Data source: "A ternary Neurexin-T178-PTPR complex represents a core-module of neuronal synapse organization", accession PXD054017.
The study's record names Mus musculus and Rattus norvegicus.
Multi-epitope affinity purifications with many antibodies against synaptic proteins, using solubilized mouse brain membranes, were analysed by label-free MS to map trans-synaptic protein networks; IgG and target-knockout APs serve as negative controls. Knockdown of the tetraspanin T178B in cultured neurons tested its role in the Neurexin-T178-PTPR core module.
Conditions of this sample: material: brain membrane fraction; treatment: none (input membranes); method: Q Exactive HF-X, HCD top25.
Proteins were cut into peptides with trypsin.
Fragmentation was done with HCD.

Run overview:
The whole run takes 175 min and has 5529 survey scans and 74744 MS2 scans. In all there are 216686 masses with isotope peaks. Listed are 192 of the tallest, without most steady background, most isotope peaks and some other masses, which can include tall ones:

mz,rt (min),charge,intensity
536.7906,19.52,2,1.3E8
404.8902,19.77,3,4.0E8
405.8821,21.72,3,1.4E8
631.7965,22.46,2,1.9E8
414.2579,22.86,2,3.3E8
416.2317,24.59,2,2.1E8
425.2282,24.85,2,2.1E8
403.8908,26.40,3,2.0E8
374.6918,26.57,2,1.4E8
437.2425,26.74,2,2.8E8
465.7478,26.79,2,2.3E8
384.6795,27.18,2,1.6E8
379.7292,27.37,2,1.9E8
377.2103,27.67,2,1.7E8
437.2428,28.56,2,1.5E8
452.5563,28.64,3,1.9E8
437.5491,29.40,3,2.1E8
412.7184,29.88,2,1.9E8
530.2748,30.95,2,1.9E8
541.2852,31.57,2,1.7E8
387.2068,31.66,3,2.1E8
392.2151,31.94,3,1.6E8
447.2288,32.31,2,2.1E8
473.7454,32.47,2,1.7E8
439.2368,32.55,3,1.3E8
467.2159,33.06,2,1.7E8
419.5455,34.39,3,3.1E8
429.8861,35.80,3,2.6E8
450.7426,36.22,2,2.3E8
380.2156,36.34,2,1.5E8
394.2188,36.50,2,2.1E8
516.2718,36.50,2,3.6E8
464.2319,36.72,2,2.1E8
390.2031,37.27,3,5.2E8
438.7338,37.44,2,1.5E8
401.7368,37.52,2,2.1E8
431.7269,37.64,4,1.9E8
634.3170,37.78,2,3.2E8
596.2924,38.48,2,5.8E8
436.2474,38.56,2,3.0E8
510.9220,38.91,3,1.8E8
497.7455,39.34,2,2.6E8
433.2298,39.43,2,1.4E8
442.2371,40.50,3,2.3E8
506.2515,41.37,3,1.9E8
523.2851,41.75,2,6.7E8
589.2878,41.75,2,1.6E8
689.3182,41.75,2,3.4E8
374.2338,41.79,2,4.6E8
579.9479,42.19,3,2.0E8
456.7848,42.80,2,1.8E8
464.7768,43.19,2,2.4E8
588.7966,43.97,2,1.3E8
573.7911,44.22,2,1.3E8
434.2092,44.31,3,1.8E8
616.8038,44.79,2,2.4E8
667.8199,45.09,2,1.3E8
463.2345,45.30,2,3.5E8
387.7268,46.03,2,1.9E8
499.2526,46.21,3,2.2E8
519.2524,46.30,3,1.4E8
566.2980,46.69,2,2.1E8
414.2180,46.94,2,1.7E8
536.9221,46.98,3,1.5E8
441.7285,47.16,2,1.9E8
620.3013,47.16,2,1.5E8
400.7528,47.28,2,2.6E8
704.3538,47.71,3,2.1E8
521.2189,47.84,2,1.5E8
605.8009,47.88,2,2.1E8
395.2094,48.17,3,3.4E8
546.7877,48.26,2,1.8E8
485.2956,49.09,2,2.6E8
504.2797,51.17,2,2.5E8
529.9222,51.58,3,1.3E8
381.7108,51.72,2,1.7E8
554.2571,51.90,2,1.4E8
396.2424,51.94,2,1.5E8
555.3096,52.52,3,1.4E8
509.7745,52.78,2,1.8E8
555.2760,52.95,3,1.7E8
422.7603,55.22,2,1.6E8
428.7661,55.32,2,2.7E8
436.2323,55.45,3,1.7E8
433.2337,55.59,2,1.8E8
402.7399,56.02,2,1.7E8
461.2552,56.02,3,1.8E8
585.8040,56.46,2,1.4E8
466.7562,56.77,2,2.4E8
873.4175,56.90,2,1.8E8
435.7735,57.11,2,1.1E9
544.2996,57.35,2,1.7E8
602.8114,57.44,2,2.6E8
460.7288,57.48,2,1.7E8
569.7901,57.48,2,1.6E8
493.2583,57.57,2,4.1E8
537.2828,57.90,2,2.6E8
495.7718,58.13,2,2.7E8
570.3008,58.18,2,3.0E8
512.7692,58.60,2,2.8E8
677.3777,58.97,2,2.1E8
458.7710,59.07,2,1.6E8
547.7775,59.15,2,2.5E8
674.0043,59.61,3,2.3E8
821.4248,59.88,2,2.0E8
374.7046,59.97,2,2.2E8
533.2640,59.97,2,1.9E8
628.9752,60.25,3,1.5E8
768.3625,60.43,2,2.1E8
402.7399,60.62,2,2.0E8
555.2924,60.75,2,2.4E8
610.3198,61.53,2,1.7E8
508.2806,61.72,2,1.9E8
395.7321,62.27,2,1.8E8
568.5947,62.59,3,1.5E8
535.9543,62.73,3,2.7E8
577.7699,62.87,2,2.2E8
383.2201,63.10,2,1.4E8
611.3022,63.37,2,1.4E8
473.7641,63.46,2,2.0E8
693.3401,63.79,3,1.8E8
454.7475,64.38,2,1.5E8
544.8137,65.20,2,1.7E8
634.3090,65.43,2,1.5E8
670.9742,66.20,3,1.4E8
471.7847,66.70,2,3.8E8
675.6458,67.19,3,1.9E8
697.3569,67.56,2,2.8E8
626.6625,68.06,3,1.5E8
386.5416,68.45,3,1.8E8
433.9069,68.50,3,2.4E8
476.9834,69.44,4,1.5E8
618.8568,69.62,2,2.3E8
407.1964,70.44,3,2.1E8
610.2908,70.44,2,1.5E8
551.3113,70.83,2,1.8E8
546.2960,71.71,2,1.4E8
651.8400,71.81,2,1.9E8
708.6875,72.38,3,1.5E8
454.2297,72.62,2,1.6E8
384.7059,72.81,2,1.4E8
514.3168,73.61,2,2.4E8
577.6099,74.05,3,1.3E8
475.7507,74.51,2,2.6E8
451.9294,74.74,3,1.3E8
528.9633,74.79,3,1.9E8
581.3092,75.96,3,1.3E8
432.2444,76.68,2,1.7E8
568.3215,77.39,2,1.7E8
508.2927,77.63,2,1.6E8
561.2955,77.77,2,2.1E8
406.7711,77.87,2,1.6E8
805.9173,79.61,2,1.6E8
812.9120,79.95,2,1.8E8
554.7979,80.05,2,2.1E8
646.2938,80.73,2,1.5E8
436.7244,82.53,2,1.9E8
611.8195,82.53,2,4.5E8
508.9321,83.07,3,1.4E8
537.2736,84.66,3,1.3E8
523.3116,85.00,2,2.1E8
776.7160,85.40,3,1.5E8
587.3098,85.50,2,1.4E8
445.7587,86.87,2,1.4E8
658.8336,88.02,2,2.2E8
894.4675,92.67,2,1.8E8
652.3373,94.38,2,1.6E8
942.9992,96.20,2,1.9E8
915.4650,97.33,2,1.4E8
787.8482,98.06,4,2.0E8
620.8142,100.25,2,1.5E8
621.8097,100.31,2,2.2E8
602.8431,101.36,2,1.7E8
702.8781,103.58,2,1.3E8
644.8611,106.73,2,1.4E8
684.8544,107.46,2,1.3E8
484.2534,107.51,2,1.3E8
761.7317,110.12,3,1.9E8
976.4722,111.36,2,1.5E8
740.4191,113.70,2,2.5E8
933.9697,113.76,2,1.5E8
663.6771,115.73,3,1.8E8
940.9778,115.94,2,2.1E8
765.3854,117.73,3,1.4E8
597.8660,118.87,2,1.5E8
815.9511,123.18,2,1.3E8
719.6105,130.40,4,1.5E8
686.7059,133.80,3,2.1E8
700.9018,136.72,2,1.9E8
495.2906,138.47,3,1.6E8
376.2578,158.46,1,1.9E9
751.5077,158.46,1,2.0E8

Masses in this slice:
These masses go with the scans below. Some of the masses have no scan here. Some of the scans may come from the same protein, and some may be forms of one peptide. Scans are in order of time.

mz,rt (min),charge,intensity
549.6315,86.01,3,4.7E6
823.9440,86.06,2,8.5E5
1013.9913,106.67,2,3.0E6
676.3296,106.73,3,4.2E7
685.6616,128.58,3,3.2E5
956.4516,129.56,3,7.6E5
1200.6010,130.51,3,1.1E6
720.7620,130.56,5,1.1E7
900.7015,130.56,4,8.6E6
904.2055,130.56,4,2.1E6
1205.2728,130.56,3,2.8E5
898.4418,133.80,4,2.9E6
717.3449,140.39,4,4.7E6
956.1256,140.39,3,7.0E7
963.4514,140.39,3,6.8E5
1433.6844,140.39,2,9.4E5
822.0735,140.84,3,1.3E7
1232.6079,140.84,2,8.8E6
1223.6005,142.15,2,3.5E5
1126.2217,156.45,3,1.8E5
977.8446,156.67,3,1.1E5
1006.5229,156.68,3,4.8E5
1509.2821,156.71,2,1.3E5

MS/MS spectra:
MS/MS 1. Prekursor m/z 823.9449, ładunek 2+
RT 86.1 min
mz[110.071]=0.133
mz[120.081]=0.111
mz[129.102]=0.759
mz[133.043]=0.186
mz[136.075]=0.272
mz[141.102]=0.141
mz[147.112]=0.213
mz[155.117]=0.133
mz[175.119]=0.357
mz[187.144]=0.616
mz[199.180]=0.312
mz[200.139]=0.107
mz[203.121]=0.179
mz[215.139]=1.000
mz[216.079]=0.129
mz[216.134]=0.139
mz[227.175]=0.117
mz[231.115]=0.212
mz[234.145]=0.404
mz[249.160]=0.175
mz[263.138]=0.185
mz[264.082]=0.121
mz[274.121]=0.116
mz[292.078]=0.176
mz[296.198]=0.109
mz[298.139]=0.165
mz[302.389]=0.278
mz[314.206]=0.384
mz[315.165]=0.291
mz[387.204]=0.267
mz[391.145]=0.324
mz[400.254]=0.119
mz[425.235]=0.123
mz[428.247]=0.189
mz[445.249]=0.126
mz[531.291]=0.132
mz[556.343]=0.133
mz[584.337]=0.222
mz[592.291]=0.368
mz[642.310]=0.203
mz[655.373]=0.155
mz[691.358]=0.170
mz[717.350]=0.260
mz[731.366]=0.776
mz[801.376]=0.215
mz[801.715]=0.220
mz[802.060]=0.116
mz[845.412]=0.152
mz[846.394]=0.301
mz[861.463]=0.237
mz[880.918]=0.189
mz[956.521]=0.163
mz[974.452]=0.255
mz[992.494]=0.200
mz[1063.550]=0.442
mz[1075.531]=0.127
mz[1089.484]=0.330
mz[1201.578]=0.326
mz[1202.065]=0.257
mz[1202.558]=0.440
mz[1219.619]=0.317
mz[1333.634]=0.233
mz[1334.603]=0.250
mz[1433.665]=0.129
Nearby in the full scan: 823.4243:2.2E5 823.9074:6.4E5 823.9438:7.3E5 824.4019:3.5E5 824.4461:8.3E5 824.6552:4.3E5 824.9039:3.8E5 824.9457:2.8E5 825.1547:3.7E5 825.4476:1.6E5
Peptide: KADIGVAMGIVGSDVSK (prob. 0.99)
From: Sodium/potassium-transporting ATPase subunit alpha-1 (Atp1a1, Q8VDN2)
Ions assigned: {"147.112": "y1", "234.145": "y2", "592.291": "y6", "691.358": "y7", "861.463": "y9", "992.494": "y10", "1063.550": "y11", "1219.619": "y13", "200.139": "b2", "315.165": "b3", "428.247": "b4", "584.337": "b6", "655.373": "b7", "956.521": "b10", "129.102": "y1-H2O", "216.134": "y2-H2O", "298.139": "b3-NH3", "400.254": "a4", "556.343": "a6"}
Further peaks fit a co-eluting peptide: ILC(+57.02)MVYIPAEESKPQETTETKDPEATASR (4+), giving y1 175.119, b2 227.175, b3 387.204, y7 731.366, y8 846.394, y10 1075.531

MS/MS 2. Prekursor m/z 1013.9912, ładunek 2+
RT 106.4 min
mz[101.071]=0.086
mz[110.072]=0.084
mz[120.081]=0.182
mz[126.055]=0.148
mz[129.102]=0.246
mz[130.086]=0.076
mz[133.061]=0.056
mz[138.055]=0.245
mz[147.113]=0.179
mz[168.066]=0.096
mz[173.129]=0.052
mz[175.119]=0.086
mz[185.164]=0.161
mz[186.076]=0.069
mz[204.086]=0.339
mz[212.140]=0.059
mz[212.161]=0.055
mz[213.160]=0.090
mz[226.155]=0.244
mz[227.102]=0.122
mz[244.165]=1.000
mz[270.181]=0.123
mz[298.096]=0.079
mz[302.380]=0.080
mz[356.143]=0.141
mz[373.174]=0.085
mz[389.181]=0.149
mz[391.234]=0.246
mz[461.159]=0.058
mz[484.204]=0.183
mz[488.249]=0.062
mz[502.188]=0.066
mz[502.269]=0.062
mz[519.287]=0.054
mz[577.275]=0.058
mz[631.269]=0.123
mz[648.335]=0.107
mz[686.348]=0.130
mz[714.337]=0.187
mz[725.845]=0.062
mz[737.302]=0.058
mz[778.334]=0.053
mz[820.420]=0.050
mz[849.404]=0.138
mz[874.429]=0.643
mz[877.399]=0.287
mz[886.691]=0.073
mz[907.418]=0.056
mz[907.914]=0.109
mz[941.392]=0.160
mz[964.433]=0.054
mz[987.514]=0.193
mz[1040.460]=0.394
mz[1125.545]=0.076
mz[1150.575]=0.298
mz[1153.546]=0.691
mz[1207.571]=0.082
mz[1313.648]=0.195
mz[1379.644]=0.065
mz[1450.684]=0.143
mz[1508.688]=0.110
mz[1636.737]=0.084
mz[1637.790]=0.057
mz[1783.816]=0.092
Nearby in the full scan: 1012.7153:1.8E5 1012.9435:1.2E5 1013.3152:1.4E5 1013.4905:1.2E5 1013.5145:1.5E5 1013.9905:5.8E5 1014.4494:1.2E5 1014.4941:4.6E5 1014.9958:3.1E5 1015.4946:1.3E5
Peptide: VLGFC(+57.02)HYYLPEEQFPK (prob. 0.99)
From: Sodium/potassium-transporting ATPase subunit alpha-3 (Atp1a3, Q6PIC6)
Ions assigned: {"147.113": "y1", "244.165": "y2", "391.234": "y3", "519.287": "y4", "648.335": "y5", "874.429": "y7", "987.514": "y8", "1150.575": "y9", "1313.648": "y10", "1450.684": "y11", "725.845": "y11^2", "907.914": "y14^2", "213.160": "b2", "270.181": "b3", "577.275": "b5", "714.337": "b6", "877.399": "b7", "1040.460": "b8", "1153.546": "b9", "1379.644": "b11", "1508.688": "b12", "1636.737": "b13", "1783.816": "b14", "129.102": "y1-H2O", "130.086": "y1-NH3", "226.155": "y2-H2O", "502.269": "y4-NH3", "185.164": "a2", "686.348": "a6", "849.404": "a7", "1125.545": "a9", "227.102": "PE internal", "298.096": "C(+57.02)H internal", "356.143": "PEE internal", "461.159": "C(+57.02)HY internal", "484.204": "PEEQ internal", "502.188": "GFC(+57.02)H internal", "631.269": "PEEQF internal", "101.071": "Q immonium", "110.072": "H immonium", "120.081": "F immonium"}

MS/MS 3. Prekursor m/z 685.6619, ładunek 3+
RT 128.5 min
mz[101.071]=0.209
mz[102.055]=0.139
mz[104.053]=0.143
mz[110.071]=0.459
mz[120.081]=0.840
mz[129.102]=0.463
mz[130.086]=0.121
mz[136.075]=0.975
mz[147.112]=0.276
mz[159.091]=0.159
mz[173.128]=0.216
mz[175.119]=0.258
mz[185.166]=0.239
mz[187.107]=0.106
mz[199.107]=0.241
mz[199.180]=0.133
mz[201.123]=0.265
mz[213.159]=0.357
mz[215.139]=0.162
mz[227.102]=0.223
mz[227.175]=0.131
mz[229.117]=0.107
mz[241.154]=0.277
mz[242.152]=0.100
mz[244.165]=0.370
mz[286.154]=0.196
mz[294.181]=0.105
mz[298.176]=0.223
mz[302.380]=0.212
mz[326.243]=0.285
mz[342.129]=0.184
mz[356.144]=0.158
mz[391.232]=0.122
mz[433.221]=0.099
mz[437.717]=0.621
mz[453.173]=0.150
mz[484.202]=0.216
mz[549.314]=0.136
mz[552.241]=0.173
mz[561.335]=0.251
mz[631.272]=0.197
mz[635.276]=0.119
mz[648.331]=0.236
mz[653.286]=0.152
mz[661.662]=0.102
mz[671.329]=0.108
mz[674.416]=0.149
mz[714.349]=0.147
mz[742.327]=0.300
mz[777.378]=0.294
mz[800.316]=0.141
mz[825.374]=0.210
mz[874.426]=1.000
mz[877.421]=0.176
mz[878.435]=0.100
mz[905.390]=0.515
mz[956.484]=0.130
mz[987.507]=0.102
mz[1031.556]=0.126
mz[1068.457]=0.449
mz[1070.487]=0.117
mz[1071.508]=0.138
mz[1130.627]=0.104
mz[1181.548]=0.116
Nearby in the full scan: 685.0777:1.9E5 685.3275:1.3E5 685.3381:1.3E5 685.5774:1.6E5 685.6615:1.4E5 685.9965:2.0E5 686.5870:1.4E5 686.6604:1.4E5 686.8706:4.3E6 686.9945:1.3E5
Relative to scan 2, this peptide measures about 28.00 Da heavier. Recurring here: that scan's y1, y2, y3, y5, y7 and y8. Moved by the same mass: that scan's b2 to 241.154, b3 to 298.176, b6 to 742.327, b7 to 905.390, b8 to 1068.457.
Peptide: (+27.99)-VLGFC(+57.02)HYYLPEEQFPK (prob. 0.80)
From: Sodium/potassium-transporting ATPase subunit alpha-3 (Atp1a3, Q6PIC6), if the peptide is right
Ions assigned: {"147.112": "y1", "244.165": "y2", "391.232": "y3", "648.331": "y5", "777.378": "y6", "874.426": "y7", "437.717": "y7^2", "987.507": "y8", "241.154": "b2", "298.176": "b3", "742.327": "b6", "905.390": "b7", "1068.457": "b8", "1181.548": "b9", "129.102": "y1-H2O", "130.086": "y1-NH3", "213.159": "a2", "199.107": "PE-CO internal", "227.102": "PE internal", "356.144": "PEE internal", "484.202": "PEEQ internal", "631.272": "PEEQF internal", "101.071": "Q immonium", "102.055": "E immonium", "110.071": "H immonium", "120.081": "F immonium", "136.075": "Y immonium"}

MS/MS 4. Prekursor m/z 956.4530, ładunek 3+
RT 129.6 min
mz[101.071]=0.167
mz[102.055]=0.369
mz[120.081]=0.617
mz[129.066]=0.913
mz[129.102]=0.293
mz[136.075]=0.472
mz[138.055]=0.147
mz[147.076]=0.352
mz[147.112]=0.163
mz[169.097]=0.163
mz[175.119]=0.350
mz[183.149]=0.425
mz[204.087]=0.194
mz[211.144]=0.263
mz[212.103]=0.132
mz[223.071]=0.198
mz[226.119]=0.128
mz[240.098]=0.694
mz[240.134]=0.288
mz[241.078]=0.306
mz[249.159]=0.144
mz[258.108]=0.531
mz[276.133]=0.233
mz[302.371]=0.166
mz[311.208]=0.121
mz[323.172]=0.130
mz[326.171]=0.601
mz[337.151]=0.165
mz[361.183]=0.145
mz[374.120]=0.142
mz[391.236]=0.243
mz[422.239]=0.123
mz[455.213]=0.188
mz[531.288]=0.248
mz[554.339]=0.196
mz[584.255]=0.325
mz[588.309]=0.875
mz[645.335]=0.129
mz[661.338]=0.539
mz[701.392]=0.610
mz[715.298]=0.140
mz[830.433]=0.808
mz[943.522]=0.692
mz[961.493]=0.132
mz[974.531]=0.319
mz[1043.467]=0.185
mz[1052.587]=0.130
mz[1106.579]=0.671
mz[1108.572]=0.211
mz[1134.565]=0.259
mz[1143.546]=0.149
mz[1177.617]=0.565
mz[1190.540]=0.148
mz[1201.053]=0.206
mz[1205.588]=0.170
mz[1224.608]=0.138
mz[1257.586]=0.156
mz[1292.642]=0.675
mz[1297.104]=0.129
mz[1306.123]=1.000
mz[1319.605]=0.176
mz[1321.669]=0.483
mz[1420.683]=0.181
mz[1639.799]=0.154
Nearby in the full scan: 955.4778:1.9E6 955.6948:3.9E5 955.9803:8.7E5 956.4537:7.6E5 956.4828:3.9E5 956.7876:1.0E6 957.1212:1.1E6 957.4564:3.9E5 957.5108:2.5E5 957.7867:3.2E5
Peptide: EQPLDEEMKEAFQN(+0.98)AYLELGGLGER (prob. 0.95)
From: Sodium/potassium-transporting ATPase subunit alpha-3 (Atp1a3, Q6PIC6)
Ions assigned: {"175.119": "y1", "361.183": "y3", "531.288": "y5", "588.309": "y6", "701.392": "y7", "830.433": "y8", "943.522": "y9", "1106.579": "y10", "1177.617": "y11", "1292.642": "y12", "258.108": "b2", "1297.104": "y23-NH3^2", "240.098": "b2-H2O", "241.078": "b2-NH3", "337.151": "b3-H2O", "102.055": "a1", "183.149": "PL-CO internal", "211.144": "PL internal", "226.119": "QP internal", "276.133": "FQ internal", "326.171": "PLD internal", "374.120": "DEE internal", "455.213": "PLDE internal", "584.255": "PLDEE internal", "715.298": "PLDEEM internal", "101.071": "Q immonium", "120.081": "F immonium", "136.075": "Y immonium"}

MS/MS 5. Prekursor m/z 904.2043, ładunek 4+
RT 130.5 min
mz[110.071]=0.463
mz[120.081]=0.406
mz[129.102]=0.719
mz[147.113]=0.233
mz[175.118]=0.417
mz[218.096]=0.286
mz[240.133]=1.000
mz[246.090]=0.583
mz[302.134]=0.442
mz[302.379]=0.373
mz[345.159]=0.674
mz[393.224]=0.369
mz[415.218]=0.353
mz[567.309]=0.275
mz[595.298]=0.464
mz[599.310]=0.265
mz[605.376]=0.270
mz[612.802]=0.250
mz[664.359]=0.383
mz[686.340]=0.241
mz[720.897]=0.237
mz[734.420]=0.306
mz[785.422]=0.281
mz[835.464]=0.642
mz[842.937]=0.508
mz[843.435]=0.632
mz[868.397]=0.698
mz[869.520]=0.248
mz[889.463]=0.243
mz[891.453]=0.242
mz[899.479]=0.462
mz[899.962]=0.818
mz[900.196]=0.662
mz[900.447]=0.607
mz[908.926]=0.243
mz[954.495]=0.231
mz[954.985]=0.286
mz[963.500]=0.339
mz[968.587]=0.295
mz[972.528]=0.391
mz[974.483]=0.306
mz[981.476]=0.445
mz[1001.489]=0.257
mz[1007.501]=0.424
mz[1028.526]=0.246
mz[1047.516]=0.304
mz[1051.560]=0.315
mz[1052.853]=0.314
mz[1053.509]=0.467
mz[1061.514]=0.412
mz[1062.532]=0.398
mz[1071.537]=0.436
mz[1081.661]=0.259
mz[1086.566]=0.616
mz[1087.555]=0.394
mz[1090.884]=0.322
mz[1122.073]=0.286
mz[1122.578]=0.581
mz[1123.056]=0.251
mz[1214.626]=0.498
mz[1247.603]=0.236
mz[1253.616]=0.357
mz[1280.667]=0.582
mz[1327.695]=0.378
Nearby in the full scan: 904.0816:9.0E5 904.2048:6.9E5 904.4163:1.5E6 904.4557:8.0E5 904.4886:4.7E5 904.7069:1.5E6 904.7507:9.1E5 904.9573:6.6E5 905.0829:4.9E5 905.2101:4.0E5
Peptide: AC(+71.04)VIHGTDLKDFTSEQIDEILQNHTEIVFAR (prob. 0.75)
From: Sodium/potassium-transporting ATPase subunit alpha-3 (Atp1a3, Q6PIC6), if the peptide is right
Ions assigned: {"175.118": "y1", "393.224": "y3", "605.376": "y5", "734.420": "y6", "835.464": "y7", "972.528": "y8", "1086.566": "y9", "1214.626": "y10", "1327.695": "y11", "664.359": "y11^2", "720.897": "y12^2", "785.422": "y13^2", "842.937": "y14^2", "899.479": "y15^2", "963.500": "y16^2", "1071.537": "y18^2", "1122.073": "y19^2", "954.495": "y24^3", "1052.853": "y27^3", "246.090": "b2", "345.159": "b3", "595.298": "b5", "868.397": "b8", "981.476": "b9", "612.802": "b11^2", "686.340": "b12^2", "908.926": "b16^2", "599.310": "y10-NH3^2", "954.985": "y16-NH3^2", "1062.532": "y18-H2O^2", "218.096": "a2", "567.309": "a5", "110.071": "H immonium", "120.081": "F immonium", "843.435": "y14^2 iso1", "1087.555": "y9 iso1", "1122.578": "y19^2 iso1"}

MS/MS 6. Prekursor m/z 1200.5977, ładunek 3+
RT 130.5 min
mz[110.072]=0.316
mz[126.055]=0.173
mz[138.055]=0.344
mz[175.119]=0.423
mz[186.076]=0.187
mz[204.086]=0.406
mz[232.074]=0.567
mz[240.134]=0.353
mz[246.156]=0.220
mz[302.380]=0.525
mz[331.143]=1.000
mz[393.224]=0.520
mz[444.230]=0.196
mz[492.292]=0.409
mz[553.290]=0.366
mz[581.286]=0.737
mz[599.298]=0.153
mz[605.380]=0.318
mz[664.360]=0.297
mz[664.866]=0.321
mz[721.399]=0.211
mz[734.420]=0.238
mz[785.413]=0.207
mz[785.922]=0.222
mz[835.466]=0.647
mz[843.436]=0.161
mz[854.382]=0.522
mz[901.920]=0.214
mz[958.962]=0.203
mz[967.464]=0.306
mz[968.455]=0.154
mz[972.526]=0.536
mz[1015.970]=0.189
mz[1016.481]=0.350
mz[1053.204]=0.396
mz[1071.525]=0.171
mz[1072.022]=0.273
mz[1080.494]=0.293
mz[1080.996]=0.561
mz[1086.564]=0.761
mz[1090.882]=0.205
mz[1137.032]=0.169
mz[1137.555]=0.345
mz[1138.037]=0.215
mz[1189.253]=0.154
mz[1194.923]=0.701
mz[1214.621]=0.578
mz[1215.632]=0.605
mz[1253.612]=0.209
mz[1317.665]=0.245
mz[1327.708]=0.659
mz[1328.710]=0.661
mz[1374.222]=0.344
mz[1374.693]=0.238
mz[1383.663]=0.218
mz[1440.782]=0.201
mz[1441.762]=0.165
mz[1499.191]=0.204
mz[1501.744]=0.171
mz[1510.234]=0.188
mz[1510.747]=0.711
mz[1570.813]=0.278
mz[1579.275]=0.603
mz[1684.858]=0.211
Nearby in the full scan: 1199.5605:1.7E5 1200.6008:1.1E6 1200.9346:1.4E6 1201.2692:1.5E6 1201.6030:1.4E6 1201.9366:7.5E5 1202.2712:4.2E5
Peptide: AC(+57.02)VIHGTDLKDFTSEQIDEILQNHTEIVFAR (prob. 0.99)
From: Sodium/potassium-transporting ATPase subunit alpha-3 (Atp1a3, Q6PIC6)
Ions assigned: {"175.119": "y1", "246.156": "y2", "393.224": "y3", "492.292": "y4", "605.380": "y5", "734.420": "y6", "835.466": "y7", "972.526": "y8", "1086.564": "y9", "1214.621": "y10", "1327.708": "y11", "664.360": "y11^2", "1440.782": "y12", "785.413": "y13^2", "1684.858": "y14", "1510.234": "y26^2", "232.074": "b2", "331.143": "b3", "444.230": "b4", "581.286": "b5", "854.382": "b8", "967.464": "b9", "901.920": "b16^2", "1015.970": "b18^2", "1080.494": "b19^2", "1137.032": "b20^2", "599.298": "y10-NH3^2", "1501.744": "y26-NH3^2", "553.290": "a5", "1194.923": "precursor-NH3^3", "110.072": "H immonium", "664.866": "y11^2 iso1", "785.922": "y13^2 iso1", "968.455": "b9 iso1", "1016.481": "b18^2 iso1", "1080.996": "b19^2 iso1", "1215.632": "y10 iso1", "1328.710": "y11 iso1", "1441.762": "y12 iso1"}

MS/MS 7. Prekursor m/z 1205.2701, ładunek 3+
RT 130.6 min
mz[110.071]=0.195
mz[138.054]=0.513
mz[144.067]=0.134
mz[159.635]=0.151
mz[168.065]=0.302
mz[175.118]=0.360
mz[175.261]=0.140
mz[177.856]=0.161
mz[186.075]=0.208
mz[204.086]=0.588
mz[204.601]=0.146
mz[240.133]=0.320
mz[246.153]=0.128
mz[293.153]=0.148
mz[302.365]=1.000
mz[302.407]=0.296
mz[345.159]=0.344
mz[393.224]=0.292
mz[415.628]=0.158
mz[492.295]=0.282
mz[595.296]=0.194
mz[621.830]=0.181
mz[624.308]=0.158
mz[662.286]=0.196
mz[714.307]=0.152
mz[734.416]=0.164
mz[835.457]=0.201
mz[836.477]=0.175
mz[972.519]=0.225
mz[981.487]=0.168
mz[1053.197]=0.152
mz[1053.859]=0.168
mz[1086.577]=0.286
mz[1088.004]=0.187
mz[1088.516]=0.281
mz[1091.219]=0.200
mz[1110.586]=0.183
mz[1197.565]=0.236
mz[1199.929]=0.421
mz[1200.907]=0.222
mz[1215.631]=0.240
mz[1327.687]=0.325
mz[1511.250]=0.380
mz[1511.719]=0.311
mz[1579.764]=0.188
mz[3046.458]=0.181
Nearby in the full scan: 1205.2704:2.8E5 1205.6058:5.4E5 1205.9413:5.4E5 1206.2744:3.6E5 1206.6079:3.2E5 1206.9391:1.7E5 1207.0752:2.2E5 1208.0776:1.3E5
Peptide: AC(+71.04)VIHGTDLKDFTSEQIDEILQNHTEIVFAR (prob. 0.40)
From: Sodium/potassium-transporting ATPase subunit alpha-3 (Atp1a3, Q6PIC6), if the peptide is right
Ions assigned: {"175.118": "y1", "246.153": "y2", "393.224": "y3", "492.295": "y4", "734.416": "y6", "835.457": "y7", "972.519": "y8", "1086.577": "y9", "1327.687": "y11", "345.159": "b3", "595.296": "b5", "981.487": "b9", "1197.565": "y10-NH3", "110.071": "H immonium"}

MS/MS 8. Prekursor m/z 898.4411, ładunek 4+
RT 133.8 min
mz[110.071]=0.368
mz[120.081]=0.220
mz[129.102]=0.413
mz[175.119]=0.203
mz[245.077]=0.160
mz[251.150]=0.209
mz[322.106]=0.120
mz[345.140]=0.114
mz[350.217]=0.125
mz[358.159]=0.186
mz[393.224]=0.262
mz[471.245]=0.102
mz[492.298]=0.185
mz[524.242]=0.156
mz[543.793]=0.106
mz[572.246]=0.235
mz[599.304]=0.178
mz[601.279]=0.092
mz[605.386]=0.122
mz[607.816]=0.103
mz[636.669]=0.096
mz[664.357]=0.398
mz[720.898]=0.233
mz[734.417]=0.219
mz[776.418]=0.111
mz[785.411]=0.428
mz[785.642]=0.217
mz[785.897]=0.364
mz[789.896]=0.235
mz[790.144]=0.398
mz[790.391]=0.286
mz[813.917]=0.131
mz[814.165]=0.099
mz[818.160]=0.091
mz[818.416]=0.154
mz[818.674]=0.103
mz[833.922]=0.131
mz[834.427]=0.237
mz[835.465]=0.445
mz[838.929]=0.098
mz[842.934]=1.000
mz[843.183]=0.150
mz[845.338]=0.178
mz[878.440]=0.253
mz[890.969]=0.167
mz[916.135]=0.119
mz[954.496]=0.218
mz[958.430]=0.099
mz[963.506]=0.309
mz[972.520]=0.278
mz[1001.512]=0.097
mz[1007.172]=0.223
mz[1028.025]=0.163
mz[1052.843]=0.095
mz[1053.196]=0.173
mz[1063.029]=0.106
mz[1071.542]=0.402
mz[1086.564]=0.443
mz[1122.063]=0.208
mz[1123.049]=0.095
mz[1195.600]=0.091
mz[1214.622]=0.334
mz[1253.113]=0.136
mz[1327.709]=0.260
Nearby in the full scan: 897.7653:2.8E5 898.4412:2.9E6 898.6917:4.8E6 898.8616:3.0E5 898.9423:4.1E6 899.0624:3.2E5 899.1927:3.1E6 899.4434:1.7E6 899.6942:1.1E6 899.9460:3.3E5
Compared with scan 6, the neutral mass is about 9.04 Da lighter. The peaks in common include scan 6's y4, y6, y7, y8, y10, y11, y11^2 and y13^2. Shifted by that mass: that scan's b3 to 322.106, b5 to 572.246, b8 to 845.338, b9 to 958.430.
Peptide: AC(+47.98)VIHGTDLKDFTSEQIDEILQNHTEIVFAR (prob. 0.85)
From: Sodium/potassium-transporting ATPase subunit alpha-3 (Atp1a3, Q6PIC6)
Ions assigned: {"175.119": "y1", "393.224": "y3", "492.298": "y4", "734.417": "y6", "835.465": "y7", "972.520": "y8", "543.793": "y9^2", "1214.622": "y10", "607.816": "y10^2", "1327.709": "y11", "664.357": "y11^2", "720.898": "y12^2", "785.411": "y13^2", "842.934": "y14^2", "963.506": "y16^2", "1028.025": "y17^2", "1071.542": "y18^2", "1122.063": "y19^2", "1195.600": "y20^2", "878.440": "y22^3", "916.135": "y23^3", "1007.172": "y26^3", "1052.843": "y27^3", "818.160": "y28^4", "322.106": "b3", "572.246": "b5", "845.338": "b8", "958.430": "b9", "601.279": "b11^2", "599.304": "y10-NH3^2", "776.418": "y13-H2O^2", "833.922": "y14-H2O^2", "834.427": "y14-NH3^2", "890.969": "y15-NH3^2", "1063.029": "y18-NH3^2", "245.077": "DE internal", "251.150": "IH internal", "345.140": "SEQ internal", "350.217": "VIH internal", "358.159": "IDE internal", "471.245": "IDEI internal", "110.071": "H immonium", "120.081": "F immonium", "818.416": "y28^4 iso1", "818.674": "y28^4 iso2"}

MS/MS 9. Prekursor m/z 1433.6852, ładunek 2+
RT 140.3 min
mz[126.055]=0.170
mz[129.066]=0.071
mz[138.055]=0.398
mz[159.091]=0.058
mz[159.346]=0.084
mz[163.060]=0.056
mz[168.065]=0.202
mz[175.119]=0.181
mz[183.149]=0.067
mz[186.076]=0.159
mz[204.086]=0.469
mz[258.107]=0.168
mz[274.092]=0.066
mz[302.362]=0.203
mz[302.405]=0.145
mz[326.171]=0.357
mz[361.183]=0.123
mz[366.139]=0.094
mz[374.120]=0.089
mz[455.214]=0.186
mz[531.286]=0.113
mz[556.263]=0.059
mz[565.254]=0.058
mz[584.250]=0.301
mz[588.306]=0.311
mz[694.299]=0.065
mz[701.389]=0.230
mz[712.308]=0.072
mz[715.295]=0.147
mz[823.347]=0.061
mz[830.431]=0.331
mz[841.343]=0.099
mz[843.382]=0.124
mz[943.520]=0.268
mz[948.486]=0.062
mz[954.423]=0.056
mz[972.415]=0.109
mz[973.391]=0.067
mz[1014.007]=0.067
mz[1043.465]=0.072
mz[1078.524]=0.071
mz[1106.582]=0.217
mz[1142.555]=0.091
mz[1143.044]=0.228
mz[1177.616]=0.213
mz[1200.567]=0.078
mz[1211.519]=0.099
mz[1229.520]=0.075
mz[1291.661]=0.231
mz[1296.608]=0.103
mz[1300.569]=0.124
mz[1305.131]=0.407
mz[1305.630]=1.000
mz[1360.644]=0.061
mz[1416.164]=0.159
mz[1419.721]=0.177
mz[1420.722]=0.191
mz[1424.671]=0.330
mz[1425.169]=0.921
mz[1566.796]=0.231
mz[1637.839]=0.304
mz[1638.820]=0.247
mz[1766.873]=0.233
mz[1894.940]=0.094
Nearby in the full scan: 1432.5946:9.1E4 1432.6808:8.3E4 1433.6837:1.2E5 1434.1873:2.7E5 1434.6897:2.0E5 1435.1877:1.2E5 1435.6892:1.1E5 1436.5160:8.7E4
Against scan 4, the neutral mass is about 0.98 Da lighter. Shared peaks include scan 4's y3, y5, y6, y7, y8, y9, y10 and y11. Moved by the same mass: scan 4's y12 to 1291.661.
Peptide: EQPLDEEMKEAFQNAYLELGGLGER (prob. 0.99)
From: Sodium/potassium-transporting ATPase subunit alpha-3 (Atp1a3, Q6PIC6)
Ions assigned: {"175.119": "y1", "361.183": "y3", "531.286": "y5", "588.306": "y6", "701.389": "y7", "830.431": "y8", "943.520": "y9", "1106.582": "y10", "1177.616": "y11", "1291.661": "y12", "1419.721": "y13", "1566.796": "y14", "1637.839": "y15", "1766.873": "y16", "1894.940": "y17", "1142.555": "y20^2", "1305.131": "y23^2", "258.107": "b2", "712.308": "b6", "841.343": "b7", "972.415": "b8", "1229.520": "b10", "1300.569": "b11", "1296.608": "y23-NH3^2", "1360.644": "y24-NH3^2", "565.254": "b5-H2O", "694.299": "b6-H2O", "823.347": "b7-H2O", "1211.519": "b10-H2O", "1424.671": "precursor-H2O^2", "1425.169": "precursor-NH3^2", "326.171": "PLD internal", "374.120": "DEE internal", "455.214": "PLDE internal", "584.250": "PLDEE internal", "715.295": "PLDEEM internal", "1143.044": "y20^2 iso1", "1305.630": "y23^2 iso1", "1420.722": "y13 iso1", "1638.820": "y15 iso1"}

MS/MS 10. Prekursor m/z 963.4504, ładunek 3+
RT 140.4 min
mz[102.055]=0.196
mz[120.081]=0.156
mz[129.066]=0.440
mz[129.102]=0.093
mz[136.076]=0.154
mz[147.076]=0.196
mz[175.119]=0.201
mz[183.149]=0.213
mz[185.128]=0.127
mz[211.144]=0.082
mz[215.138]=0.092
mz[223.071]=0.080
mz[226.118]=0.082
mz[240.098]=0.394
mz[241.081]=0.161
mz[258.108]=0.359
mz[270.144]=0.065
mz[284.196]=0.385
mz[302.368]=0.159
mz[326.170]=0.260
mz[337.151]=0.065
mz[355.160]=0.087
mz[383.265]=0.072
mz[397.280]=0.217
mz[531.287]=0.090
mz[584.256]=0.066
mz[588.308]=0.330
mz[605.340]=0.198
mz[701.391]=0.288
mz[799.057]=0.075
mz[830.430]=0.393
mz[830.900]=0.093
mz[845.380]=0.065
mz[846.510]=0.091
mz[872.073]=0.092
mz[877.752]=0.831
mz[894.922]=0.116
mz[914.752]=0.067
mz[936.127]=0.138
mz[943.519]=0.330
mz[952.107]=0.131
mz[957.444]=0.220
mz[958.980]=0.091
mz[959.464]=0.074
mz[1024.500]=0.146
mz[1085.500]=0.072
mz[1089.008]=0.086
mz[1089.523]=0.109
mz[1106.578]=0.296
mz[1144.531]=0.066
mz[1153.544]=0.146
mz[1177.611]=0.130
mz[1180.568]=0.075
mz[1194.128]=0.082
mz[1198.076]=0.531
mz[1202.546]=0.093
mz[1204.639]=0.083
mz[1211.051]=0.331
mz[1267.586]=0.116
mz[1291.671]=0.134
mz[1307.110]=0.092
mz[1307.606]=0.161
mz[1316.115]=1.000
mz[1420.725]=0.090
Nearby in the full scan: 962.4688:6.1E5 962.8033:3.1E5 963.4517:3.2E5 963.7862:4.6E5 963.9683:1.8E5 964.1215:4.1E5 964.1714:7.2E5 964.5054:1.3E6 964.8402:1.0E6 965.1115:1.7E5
Compared with scan 9, the neutral mass is about 21.97 Da heavier. The peaks in common include that scan's y5, y6, y7, y8, y9, y10, y11 and y12. Shifted by that mass, divided by the ion's charge: scan 9's y20^2 to 1153.544, y23^2 to 1316.115.
Peptide: EQPLDEEMKEAFQNAYLELGGLGER, carrying a sodium ion in place of a proton (+21.982 Da) at an undetermined site (prob. 0.90)
From: Sodium/potassium-transporting ATPase subunit alpha-3 (Atp1a3, Q6PIC6)
Ions assigned: {"175.119": "y1", "531.287": "y5", "588.308": "y6", "701.391": "y7", "830.430": "y8", "943.519": "y9", "1106.578": "y10", "1177.611": "y11", "1291.671": "y12", "894.922": "y16^2", "958.980": "y17^2", "1024.500": "y18^2", "1089.008": "y19^2", "1153.544": "y20^2", "1211.051": "y21^2", "1267.586": "y22^2", "1316.115": "y23^2", "877.752": "y23^3", "258.108": "b2", "355.160": "b3", "1144.531": "y20-H2O^2", "1202.546": "y21-NH3^2", "1307.110": "y23-H2O^2", "1307.606": "y23-NH3^2", "240.098": "b2-H2O", "241.081": "b2-NH3", "337.151": "b3-H2O", "102.055": "a1", "957.444": "precursor-H2O^3", "183.149": "PL-CO internal", "211.144": "PL internal", "223.071": "E(+21.98)A internal", "226.118": "QP internal", "326.170": "PLD internal", "584.256": "PLDEE internal", "120.081": "F immonium", "136.076": "Y immonium", "1089.523": "y19^2 iso1"}

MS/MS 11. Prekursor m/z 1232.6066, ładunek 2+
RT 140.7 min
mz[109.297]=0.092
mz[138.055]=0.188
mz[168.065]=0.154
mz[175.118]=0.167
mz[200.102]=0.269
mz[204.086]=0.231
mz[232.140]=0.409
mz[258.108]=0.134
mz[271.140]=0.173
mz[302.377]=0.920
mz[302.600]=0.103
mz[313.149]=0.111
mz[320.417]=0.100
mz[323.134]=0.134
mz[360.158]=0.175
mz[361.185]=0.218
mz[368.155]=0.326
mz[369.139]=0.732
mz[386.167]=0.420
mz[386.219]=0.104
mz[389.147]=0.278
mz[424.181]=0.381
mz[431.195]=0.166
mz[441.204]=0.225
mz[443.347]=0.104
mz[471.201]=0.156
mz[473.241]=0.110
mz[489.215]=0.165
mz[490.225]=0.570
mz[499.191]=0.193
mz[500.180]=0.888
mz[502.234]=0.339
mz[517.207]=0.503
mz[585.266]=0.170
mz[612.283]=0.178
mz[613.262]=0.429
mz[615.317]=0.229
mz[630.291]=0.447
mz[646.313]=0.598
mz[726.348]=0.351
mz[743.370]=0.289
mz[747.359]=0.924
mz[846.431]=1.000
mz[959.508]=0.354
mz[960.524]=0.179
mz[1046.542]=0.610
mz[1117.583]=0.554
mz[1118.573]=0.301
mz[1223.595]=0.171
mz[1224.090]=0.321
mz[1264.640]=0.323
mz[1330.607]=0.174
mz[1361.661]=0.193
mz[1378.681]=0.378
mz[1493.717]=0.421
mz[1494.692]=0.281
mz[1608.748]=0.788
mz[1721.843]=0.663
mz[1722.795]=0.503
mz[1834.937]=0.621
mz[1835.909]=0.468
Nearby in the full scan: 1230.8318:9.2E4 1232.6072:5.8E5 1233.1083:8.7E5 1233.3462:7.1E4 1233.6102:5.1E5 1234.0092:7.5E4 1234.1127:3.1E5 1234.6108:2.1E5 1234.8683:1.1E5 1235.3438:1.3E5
Peptide: QAADMILLDDNFASIVTGVEEGR (prob. 0.99)
From: Sodium/potassium-transporting ATPase subunit alpha-3 (Atp1a3, Q6PIC6) (or a close relative)
Ions assigned: {"175.118": "y1", "232.140": "y2", "361.185": "y3", "490.225": "y4", "646.313": "y6", "747.359": "y7", "846.431": "y8", "959.508": "y9", "1046.542": "y10", "1117.583": "y11", "1264.640": "y12", "1378.681": "y13", "1493.717": "y14", "1608.748": "y15", "1721.843": "y16", "1834.937": "y17", "200.102": "b2", "271.140": "b3", "386.167": "b4", "517.207": "b5", "630.291": "b6", "743.370": "b7", "1361.661": "y13-NH3", "368.155": "b4-H2O", "369.139": "b4-NH3", "499.191": "b5-H2O", "500.180": "b5-NH3", "612.283": "b6-H2O", "613.262": "b6-NH3", "726.348": "b7-NH3", "1330.607": "b12-NH3", "489.215": "a5", "1223.595": "precursor-H2O^2", "1224.090": "precursor-NH3^2", "258.108": "AAD internal", "360.158": "DMI internal", "389.147": "AADM internal", "431.195": "ADMI internal", "473.241": "DMIL internal", "960.524": "y9 iso1", "1118.573": "y11 iso1"}

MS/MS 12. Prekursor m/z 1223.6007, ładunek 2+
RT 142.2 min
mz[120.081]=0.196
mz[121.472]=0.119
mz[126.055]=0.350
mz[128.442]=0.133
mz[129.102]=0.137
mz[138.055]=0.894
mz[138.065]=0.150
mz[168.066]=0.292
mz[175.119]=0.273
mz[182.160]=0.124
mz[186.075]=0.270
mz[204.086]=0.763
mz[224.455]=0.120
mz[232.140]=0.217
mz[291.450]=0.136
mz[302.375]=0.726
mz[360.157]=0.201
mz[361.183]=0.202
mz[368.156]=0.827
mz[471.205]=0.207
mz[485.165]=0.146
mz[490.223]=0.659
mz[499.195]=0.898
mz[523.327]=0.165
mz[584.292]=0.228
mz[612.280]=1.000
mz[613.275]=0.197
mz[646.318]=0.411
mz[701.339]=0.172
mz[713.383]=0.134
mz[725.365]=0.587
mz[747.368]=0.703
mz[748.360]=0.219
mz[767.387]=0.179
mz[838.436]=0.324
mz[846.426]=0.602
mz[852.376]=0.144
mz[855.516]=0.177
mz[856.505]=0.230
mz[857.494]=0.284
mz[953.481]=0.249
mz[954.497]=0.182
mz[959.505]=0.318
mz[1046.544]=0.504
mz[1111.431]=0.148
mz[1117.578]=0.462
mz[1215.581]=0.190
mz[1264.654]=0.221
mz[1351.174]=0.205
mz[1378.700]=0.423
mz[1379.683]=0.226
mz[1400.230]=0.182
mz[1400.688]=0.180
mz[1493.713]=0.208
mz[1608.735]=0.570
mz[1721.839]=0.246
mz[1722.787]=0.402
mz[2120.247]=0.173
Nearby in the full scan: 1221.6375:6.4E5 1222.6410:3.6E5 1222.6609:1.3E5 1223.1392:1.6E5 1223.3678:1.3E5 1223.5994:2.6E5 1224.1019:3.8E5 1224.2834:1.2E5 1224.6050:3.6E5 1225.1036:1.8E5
Against scan 11, the neutral mass is about 18.01 Da lighter. Shared peaks include that scan's y9, y10, y11, y12, y13, y14, y15 and y16. Moved by the same mass: scan 11's b4 to 368.156, b5 to 499.195, b6 to 612.280, b7 to 725.365.
Peptide: QAAD(-18.01)MILLDDNFASIVTGVEEGR (prob. 0.60)
From: Sodium/potassium-transporting ATPase subunit alpha-3 (Atp1a3, Q6PIC6) (or a close relative), if the peptide is right
Ions assigned: {"175.119": "y1", "232.140": "y2", "361.183": "y3", "490.223": "y4", "646.318": "y6", "747.368": "y7", "846.426": "y8", "959.505": "y9", "1046.544": "y10", "1117.578": "y11", "1264.654": "y12", "1378.700": "y13", "1493.713": "y14", "1608.735": "y15", "1721.839": "y16", "368.156": "b4", "499.195": "b5", "612.280": "b6", "725.365": "b7", "838.436": "b8", "953.481": "b9", "471.205": "a5", "584.292": "a6", "120.081": "F immonium", "613.275": "b6 iso1", "748.360": "y7 iso1", "954.497": "b9 iso1", "1379.683": "y13 iso1"}

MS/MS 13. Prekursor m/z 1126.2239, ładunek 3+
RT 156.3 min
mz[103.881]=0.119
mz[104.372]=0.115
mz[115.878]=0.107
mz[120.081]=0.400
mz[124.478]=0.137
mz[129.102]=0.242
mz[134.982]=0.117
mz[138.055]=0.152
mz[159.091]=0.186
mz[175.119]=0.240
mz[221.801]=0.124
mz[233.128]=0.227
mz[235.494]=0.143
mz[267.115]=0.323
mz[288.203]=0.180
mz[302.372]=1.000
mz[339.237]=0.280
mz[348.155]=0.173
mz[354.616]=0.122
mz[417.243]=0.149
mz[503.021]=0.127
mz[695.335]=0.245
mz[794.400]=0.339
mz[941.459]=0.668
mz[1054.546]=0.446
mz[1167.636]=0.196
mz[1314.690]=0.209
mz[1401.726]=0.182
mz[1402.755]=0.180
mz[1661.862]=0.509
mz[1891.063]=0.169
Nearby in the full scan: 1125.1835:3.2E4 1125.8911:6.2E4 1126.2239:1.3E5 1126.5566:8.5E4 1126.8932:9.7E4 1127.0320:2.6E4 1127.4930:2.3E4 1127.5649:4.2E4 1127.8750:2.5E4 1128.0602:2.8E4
Peptide: MYPLKPSWWFC(+57.02)AFPYSFLIFVYDEIR with an M+1 precursor (prob. 0.90)
From: Sodium/potassium-transporting ATPase subunit alpha-3 (Atp1a3, Q6PIC6)
Ions assigned: {"175.119": "y1", "288.203": "y2", "417.243": "y3", "695.335": "y5", "794.400": "y6", "941.459": "y7", "1054.546": "y8", "1167.636": "y9", "1314.690": "y10", "1401.726": "y11", "1661.862": "y13", "267.115": "a2", "339.237": "PLK internal", "348.155": "PYS internal", "120.081": "F immonium", "159.091": "W immonium"}

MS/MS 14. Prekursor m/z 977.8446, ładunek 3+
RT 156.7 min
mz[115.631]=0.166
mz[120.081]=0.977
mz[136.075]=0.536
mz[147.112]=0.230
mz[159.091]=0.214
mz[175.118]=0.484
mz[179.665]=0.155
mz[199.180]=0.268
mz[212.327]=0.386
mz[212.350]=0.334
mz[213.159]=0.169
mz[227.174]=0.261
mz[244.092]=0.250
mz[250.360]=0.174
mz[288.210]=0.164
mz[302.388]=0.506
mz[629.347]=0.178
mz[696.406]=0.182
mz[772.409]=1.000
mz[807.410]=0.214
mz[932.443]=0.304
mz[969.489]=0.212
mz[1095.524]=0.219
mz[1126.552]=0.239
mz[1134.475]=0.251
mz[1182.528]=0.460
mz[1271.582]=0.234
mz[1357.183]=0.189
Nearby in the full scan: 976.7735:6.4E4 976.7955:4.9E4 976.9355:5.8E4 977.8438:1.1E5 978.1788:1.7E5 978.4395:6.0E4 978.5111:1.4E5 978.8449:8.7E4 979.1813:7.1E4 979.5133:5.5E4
Peptide: ILIFGLFEETALAAFLSYC(+57.02)PGMGAALR (prob. 0.90)
From: Sodium/potassium-transporting ATPase subunit alpha-1 (Atp1a1, Q8VDN2)
Ions assigned: {"175.118": "y1", "772.409": "y8", "932.443": "y9", "1182.528": "y11", "227.174": "b2", "199.180": "a2", "120.081": "F immonium", "136.075": "Y immonium"}

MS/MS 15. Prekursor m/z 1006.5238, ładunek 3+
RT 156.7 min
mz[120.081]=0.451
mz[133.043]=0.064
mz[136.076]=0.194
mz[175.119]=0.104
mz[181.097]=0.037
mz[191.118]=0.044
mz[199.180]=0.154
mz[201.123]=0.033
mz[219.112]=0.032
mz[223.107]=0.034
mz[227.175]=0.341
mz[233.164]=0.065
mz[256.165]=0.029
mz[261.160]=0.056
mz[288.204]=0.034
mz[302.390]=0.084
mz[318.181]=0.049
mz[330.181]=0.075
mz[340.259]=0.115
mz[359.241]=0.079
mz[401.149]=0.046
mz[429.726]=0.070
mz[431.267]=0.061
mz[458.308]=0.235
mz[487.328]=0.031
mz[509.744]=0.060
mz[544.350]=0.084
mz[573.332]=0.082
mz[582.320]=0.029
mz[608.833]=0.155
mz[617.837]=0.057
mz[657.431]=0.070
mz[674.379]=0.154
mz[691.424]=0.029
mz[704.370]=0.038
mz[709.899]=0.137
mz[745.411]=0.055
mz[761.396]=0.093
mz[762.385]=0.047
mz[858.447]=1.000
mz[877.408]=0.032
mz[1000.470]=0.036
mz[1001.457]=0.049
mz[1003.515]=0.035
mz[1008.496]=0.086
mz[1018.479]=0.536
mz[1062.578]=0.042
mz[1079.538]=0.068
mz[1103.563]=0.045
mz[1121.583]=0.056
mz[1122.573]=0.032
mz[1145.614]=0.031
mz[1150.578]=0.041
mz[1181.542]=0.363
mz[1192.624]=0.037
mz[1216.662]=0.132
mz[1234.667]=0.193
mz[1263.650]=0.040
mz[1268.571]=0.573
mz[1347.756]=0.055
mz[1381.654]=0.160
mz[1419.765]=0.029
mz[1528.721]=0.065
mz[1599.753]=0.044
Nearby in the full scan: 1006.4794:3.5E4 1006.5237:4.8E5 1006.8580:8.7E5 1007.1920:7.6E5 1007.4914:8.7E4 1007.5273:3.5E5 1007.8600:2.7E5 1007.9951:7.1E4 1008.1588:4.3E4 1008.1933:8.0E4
Peptide: ILIFGLFEETALAAFLSYC(+57.02)PGMDVALR (prob. 0.99)
From: Sodium/potassium-transporting ATPase subunit alpha-3 (Atp1a3, Q6PIC6)
Ions assigned: {"175.119": "y1", "288.204": "y2", "359.241": "y3", "458.308": "y4", "573.332": "y5", "704.370": "y6", "761.396": "y7", "858.447": "y8", "429.726": "y8^2", "1018.479": "y9", "509.744": "y9^2", "1181.542": "y10", "1268.571": "y11", "1381.654": "y12", "1528.721": "y13", "1599.753": "y14", "227.175": "b2", "340.259": "b3", "487.328": "b4", "544.350": "b5", "657.431": "b6", "1062.578": "b9", "1234.667": "b11", "1347.756": "b12", "1000.470": "y9-H2O", "1001.457": "y9-NH3", "1145.614": "b10-H2O", "1216.662": "b11-H2O", "199.180": "a2", "191.118": "AF-CO internal", "201.123": "LS internal", "219.112": "AF internal", "233.164": "IF-CO internal", "256.165": "ALA internal", "261.160": "IF internal", "318.181": "IFG internal", "401.149": "PGMD internal", "431.267": "LIFG internal", "120.081": "F immonium", "133.043": "C(cam) immonium", "136.076": "Y immonium"}

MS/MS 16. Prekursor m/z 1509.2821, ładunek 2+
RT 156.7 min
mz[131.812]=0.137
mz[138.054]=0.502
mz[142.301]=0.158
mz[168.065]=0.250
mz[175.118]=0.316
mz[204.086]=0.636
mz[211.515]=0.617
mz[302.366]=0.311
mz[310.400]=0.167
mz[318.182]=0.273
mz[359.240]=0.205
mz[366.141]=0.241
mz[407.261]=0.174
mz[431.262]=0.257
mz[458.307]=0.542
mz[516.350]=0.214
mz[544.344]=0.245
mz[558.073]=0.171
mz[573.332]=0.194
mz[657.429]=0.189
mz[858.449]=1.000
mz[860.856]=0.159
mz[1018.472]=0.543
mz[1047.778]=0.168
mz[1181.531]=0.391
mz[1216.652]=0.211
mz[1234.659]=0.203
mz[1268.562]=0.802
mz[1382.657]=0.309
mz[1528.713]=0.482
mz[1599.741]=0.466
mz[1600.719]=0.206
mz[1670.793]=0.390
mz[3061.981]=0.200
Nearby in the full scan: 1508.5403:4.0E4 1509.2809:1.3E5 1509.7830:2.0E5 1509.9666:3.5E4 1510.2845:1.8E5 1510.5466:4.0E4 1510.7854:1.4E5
The same neutral mass as scan 15, in a different charge state and at about the same time. The peaks in common include scan 15's y4, y5, y8, y9, y10, y11, y13 and y14.
Peptide: ILIFGLFEETALAAFLSYC(+57.02)PGMDVALR (prob. 0.99)
From: Sodium/potassium-transporting ATPase subunit alpha-3 (Atp1a3, Q6PIC6)
Ions assigned: {"175.118": "y1", "359.240": "y3", "458.307": "y4", "573.332": "y5", "858.449": "y8", "1018.472": "y9", "1181.531": "y10", "1268.562": "y11", "1528.713": "y13", "1599.741": "y14", "1670.793": "y15", "544.344": "b5", "657.429": "b6", "1234.659": "b11", "1216.652": "b11-H2O", "516.350": "a5", "318.182": "IFG internal", "431.262": "LIFG internal", "1600.719": "y14 iso1"}

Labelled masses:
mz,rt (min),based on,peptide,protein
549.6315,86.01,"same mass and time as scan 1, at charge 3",KADIGVAMGIVGSDVSK,Atp1a1
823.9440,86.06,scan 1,KADIGVAMGIVGSDVSK,Atp1a1
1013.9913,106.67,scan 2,VLGFC(+57.02)HYYLPEEQFPK,Atp1a3
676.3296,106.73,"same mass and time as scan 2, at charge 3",VLGFC(+57.02)HYYLPEEQFPK,Atp1a3
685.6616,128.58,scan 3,(+27.99)-VLGFC(+57.02)HYYLPEEQFPK (uncertain),"Atp1a3, if the peptide is right"
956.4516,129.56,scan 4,EQPLDEEMKEAFQN(+0.98)AYLELGGLGER,Atp1a3
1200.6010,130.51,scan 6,AC(+57.02)VIHGTDLKDFTSEQIDEILQNHTEIVFAR,Atp1a3
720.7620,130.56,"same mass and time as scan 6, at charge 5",AC(+57.02)VIHGTDLKDFTSEQIDEILQNHTEIVFAR,Atp1a3
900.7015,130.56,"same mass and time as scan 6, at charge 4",AC(+57.02)VIHGTDLKDFTSEQIDEILQNHTEIVFAR,Atp1a3
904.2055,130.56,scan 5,AC(+71.04)VIHGTDLKDFTSEQIDEILQNHTEIVFAR (uncertain),"Atp1a3, if the peptide is right"
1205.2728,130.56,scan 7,AC(+71.04)VIHGTDLKDFTSEQIDEILQNHTEIVFAR (only a guess),"Atp1a3, if the peptide is right"
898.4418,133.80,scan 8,AC(+47.98)VIHGTDLKDFTSEQIDEILQNHTEIVFAR,Atp1a3
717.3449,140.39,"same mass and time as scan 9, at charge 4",EQPLDEEMKEAFQNAYLELGGLGER,Atp1a3
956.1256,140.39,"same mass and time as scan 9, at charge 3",EQPLDEEMKEAFQNAYLELGGLGER,Atp1a3
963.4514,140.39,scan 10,"EQPLDEEMKEAFQNAYLELGGLGER plus a sodium ion in place of a proton (+21.982 Da), site not determined",Atp1a3
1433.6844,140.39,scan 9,EQPLDEEMKEAFQNAYLELGGLGER,Atp1a3
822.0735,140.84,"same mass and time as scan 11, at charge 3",QAADMILLDDNFASIVTGVEEGR,Atp1a3 (or a close relative)
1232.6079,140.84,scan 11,QAADMILLDDNFASIVTGVEEGR,Atp1a3 (or a close relative)
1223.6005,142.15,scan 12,QAAD(-18.01)MILLDDNFASIVTGVEEGR (uncertain),"Atp1a3 (or a close relative), if the peptide is right"
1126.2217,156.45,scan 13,MYPLKPSWWFC(+57.02)AFPYSFLIFVYDEIR with an M+1 precursor,Atp1a3
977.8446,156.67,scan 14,ILIFGLFEETALAAFLSYC(+57.02)PGMGAALR,Atp1a1
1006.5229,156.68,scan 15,ILIFGLFEETALAAFLSYC(+57.02)PGMDVALR,Atp1a3
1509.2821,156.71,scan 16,ILIFGLFEETALAAFLSYC(+57.02)PGMDVALR,Atp1a3

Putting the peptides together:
- Scans 1 and 14: 2 peptides of Sodium/potassium-transporting ATPase subunit alpha-1 (Atp1a1, Q8VDN2). These scans cover residues 727-743 and 953-979 of its 1023 residues.
- Scans 2, 4, 6, 8, 9, 10, 11, 13, 15 and 16: 6 peptides of Sodium/potassium-transporting ATPase subunit alpha-3 (Atp1a3, Q6PIC6). These scans cover residues 517-557, 652-682, 734-756 and 943-995 of its 1013 residues. 1 of the peptides could also come from a close relative. Scans 3, 5, 7 and 12 may belong here too.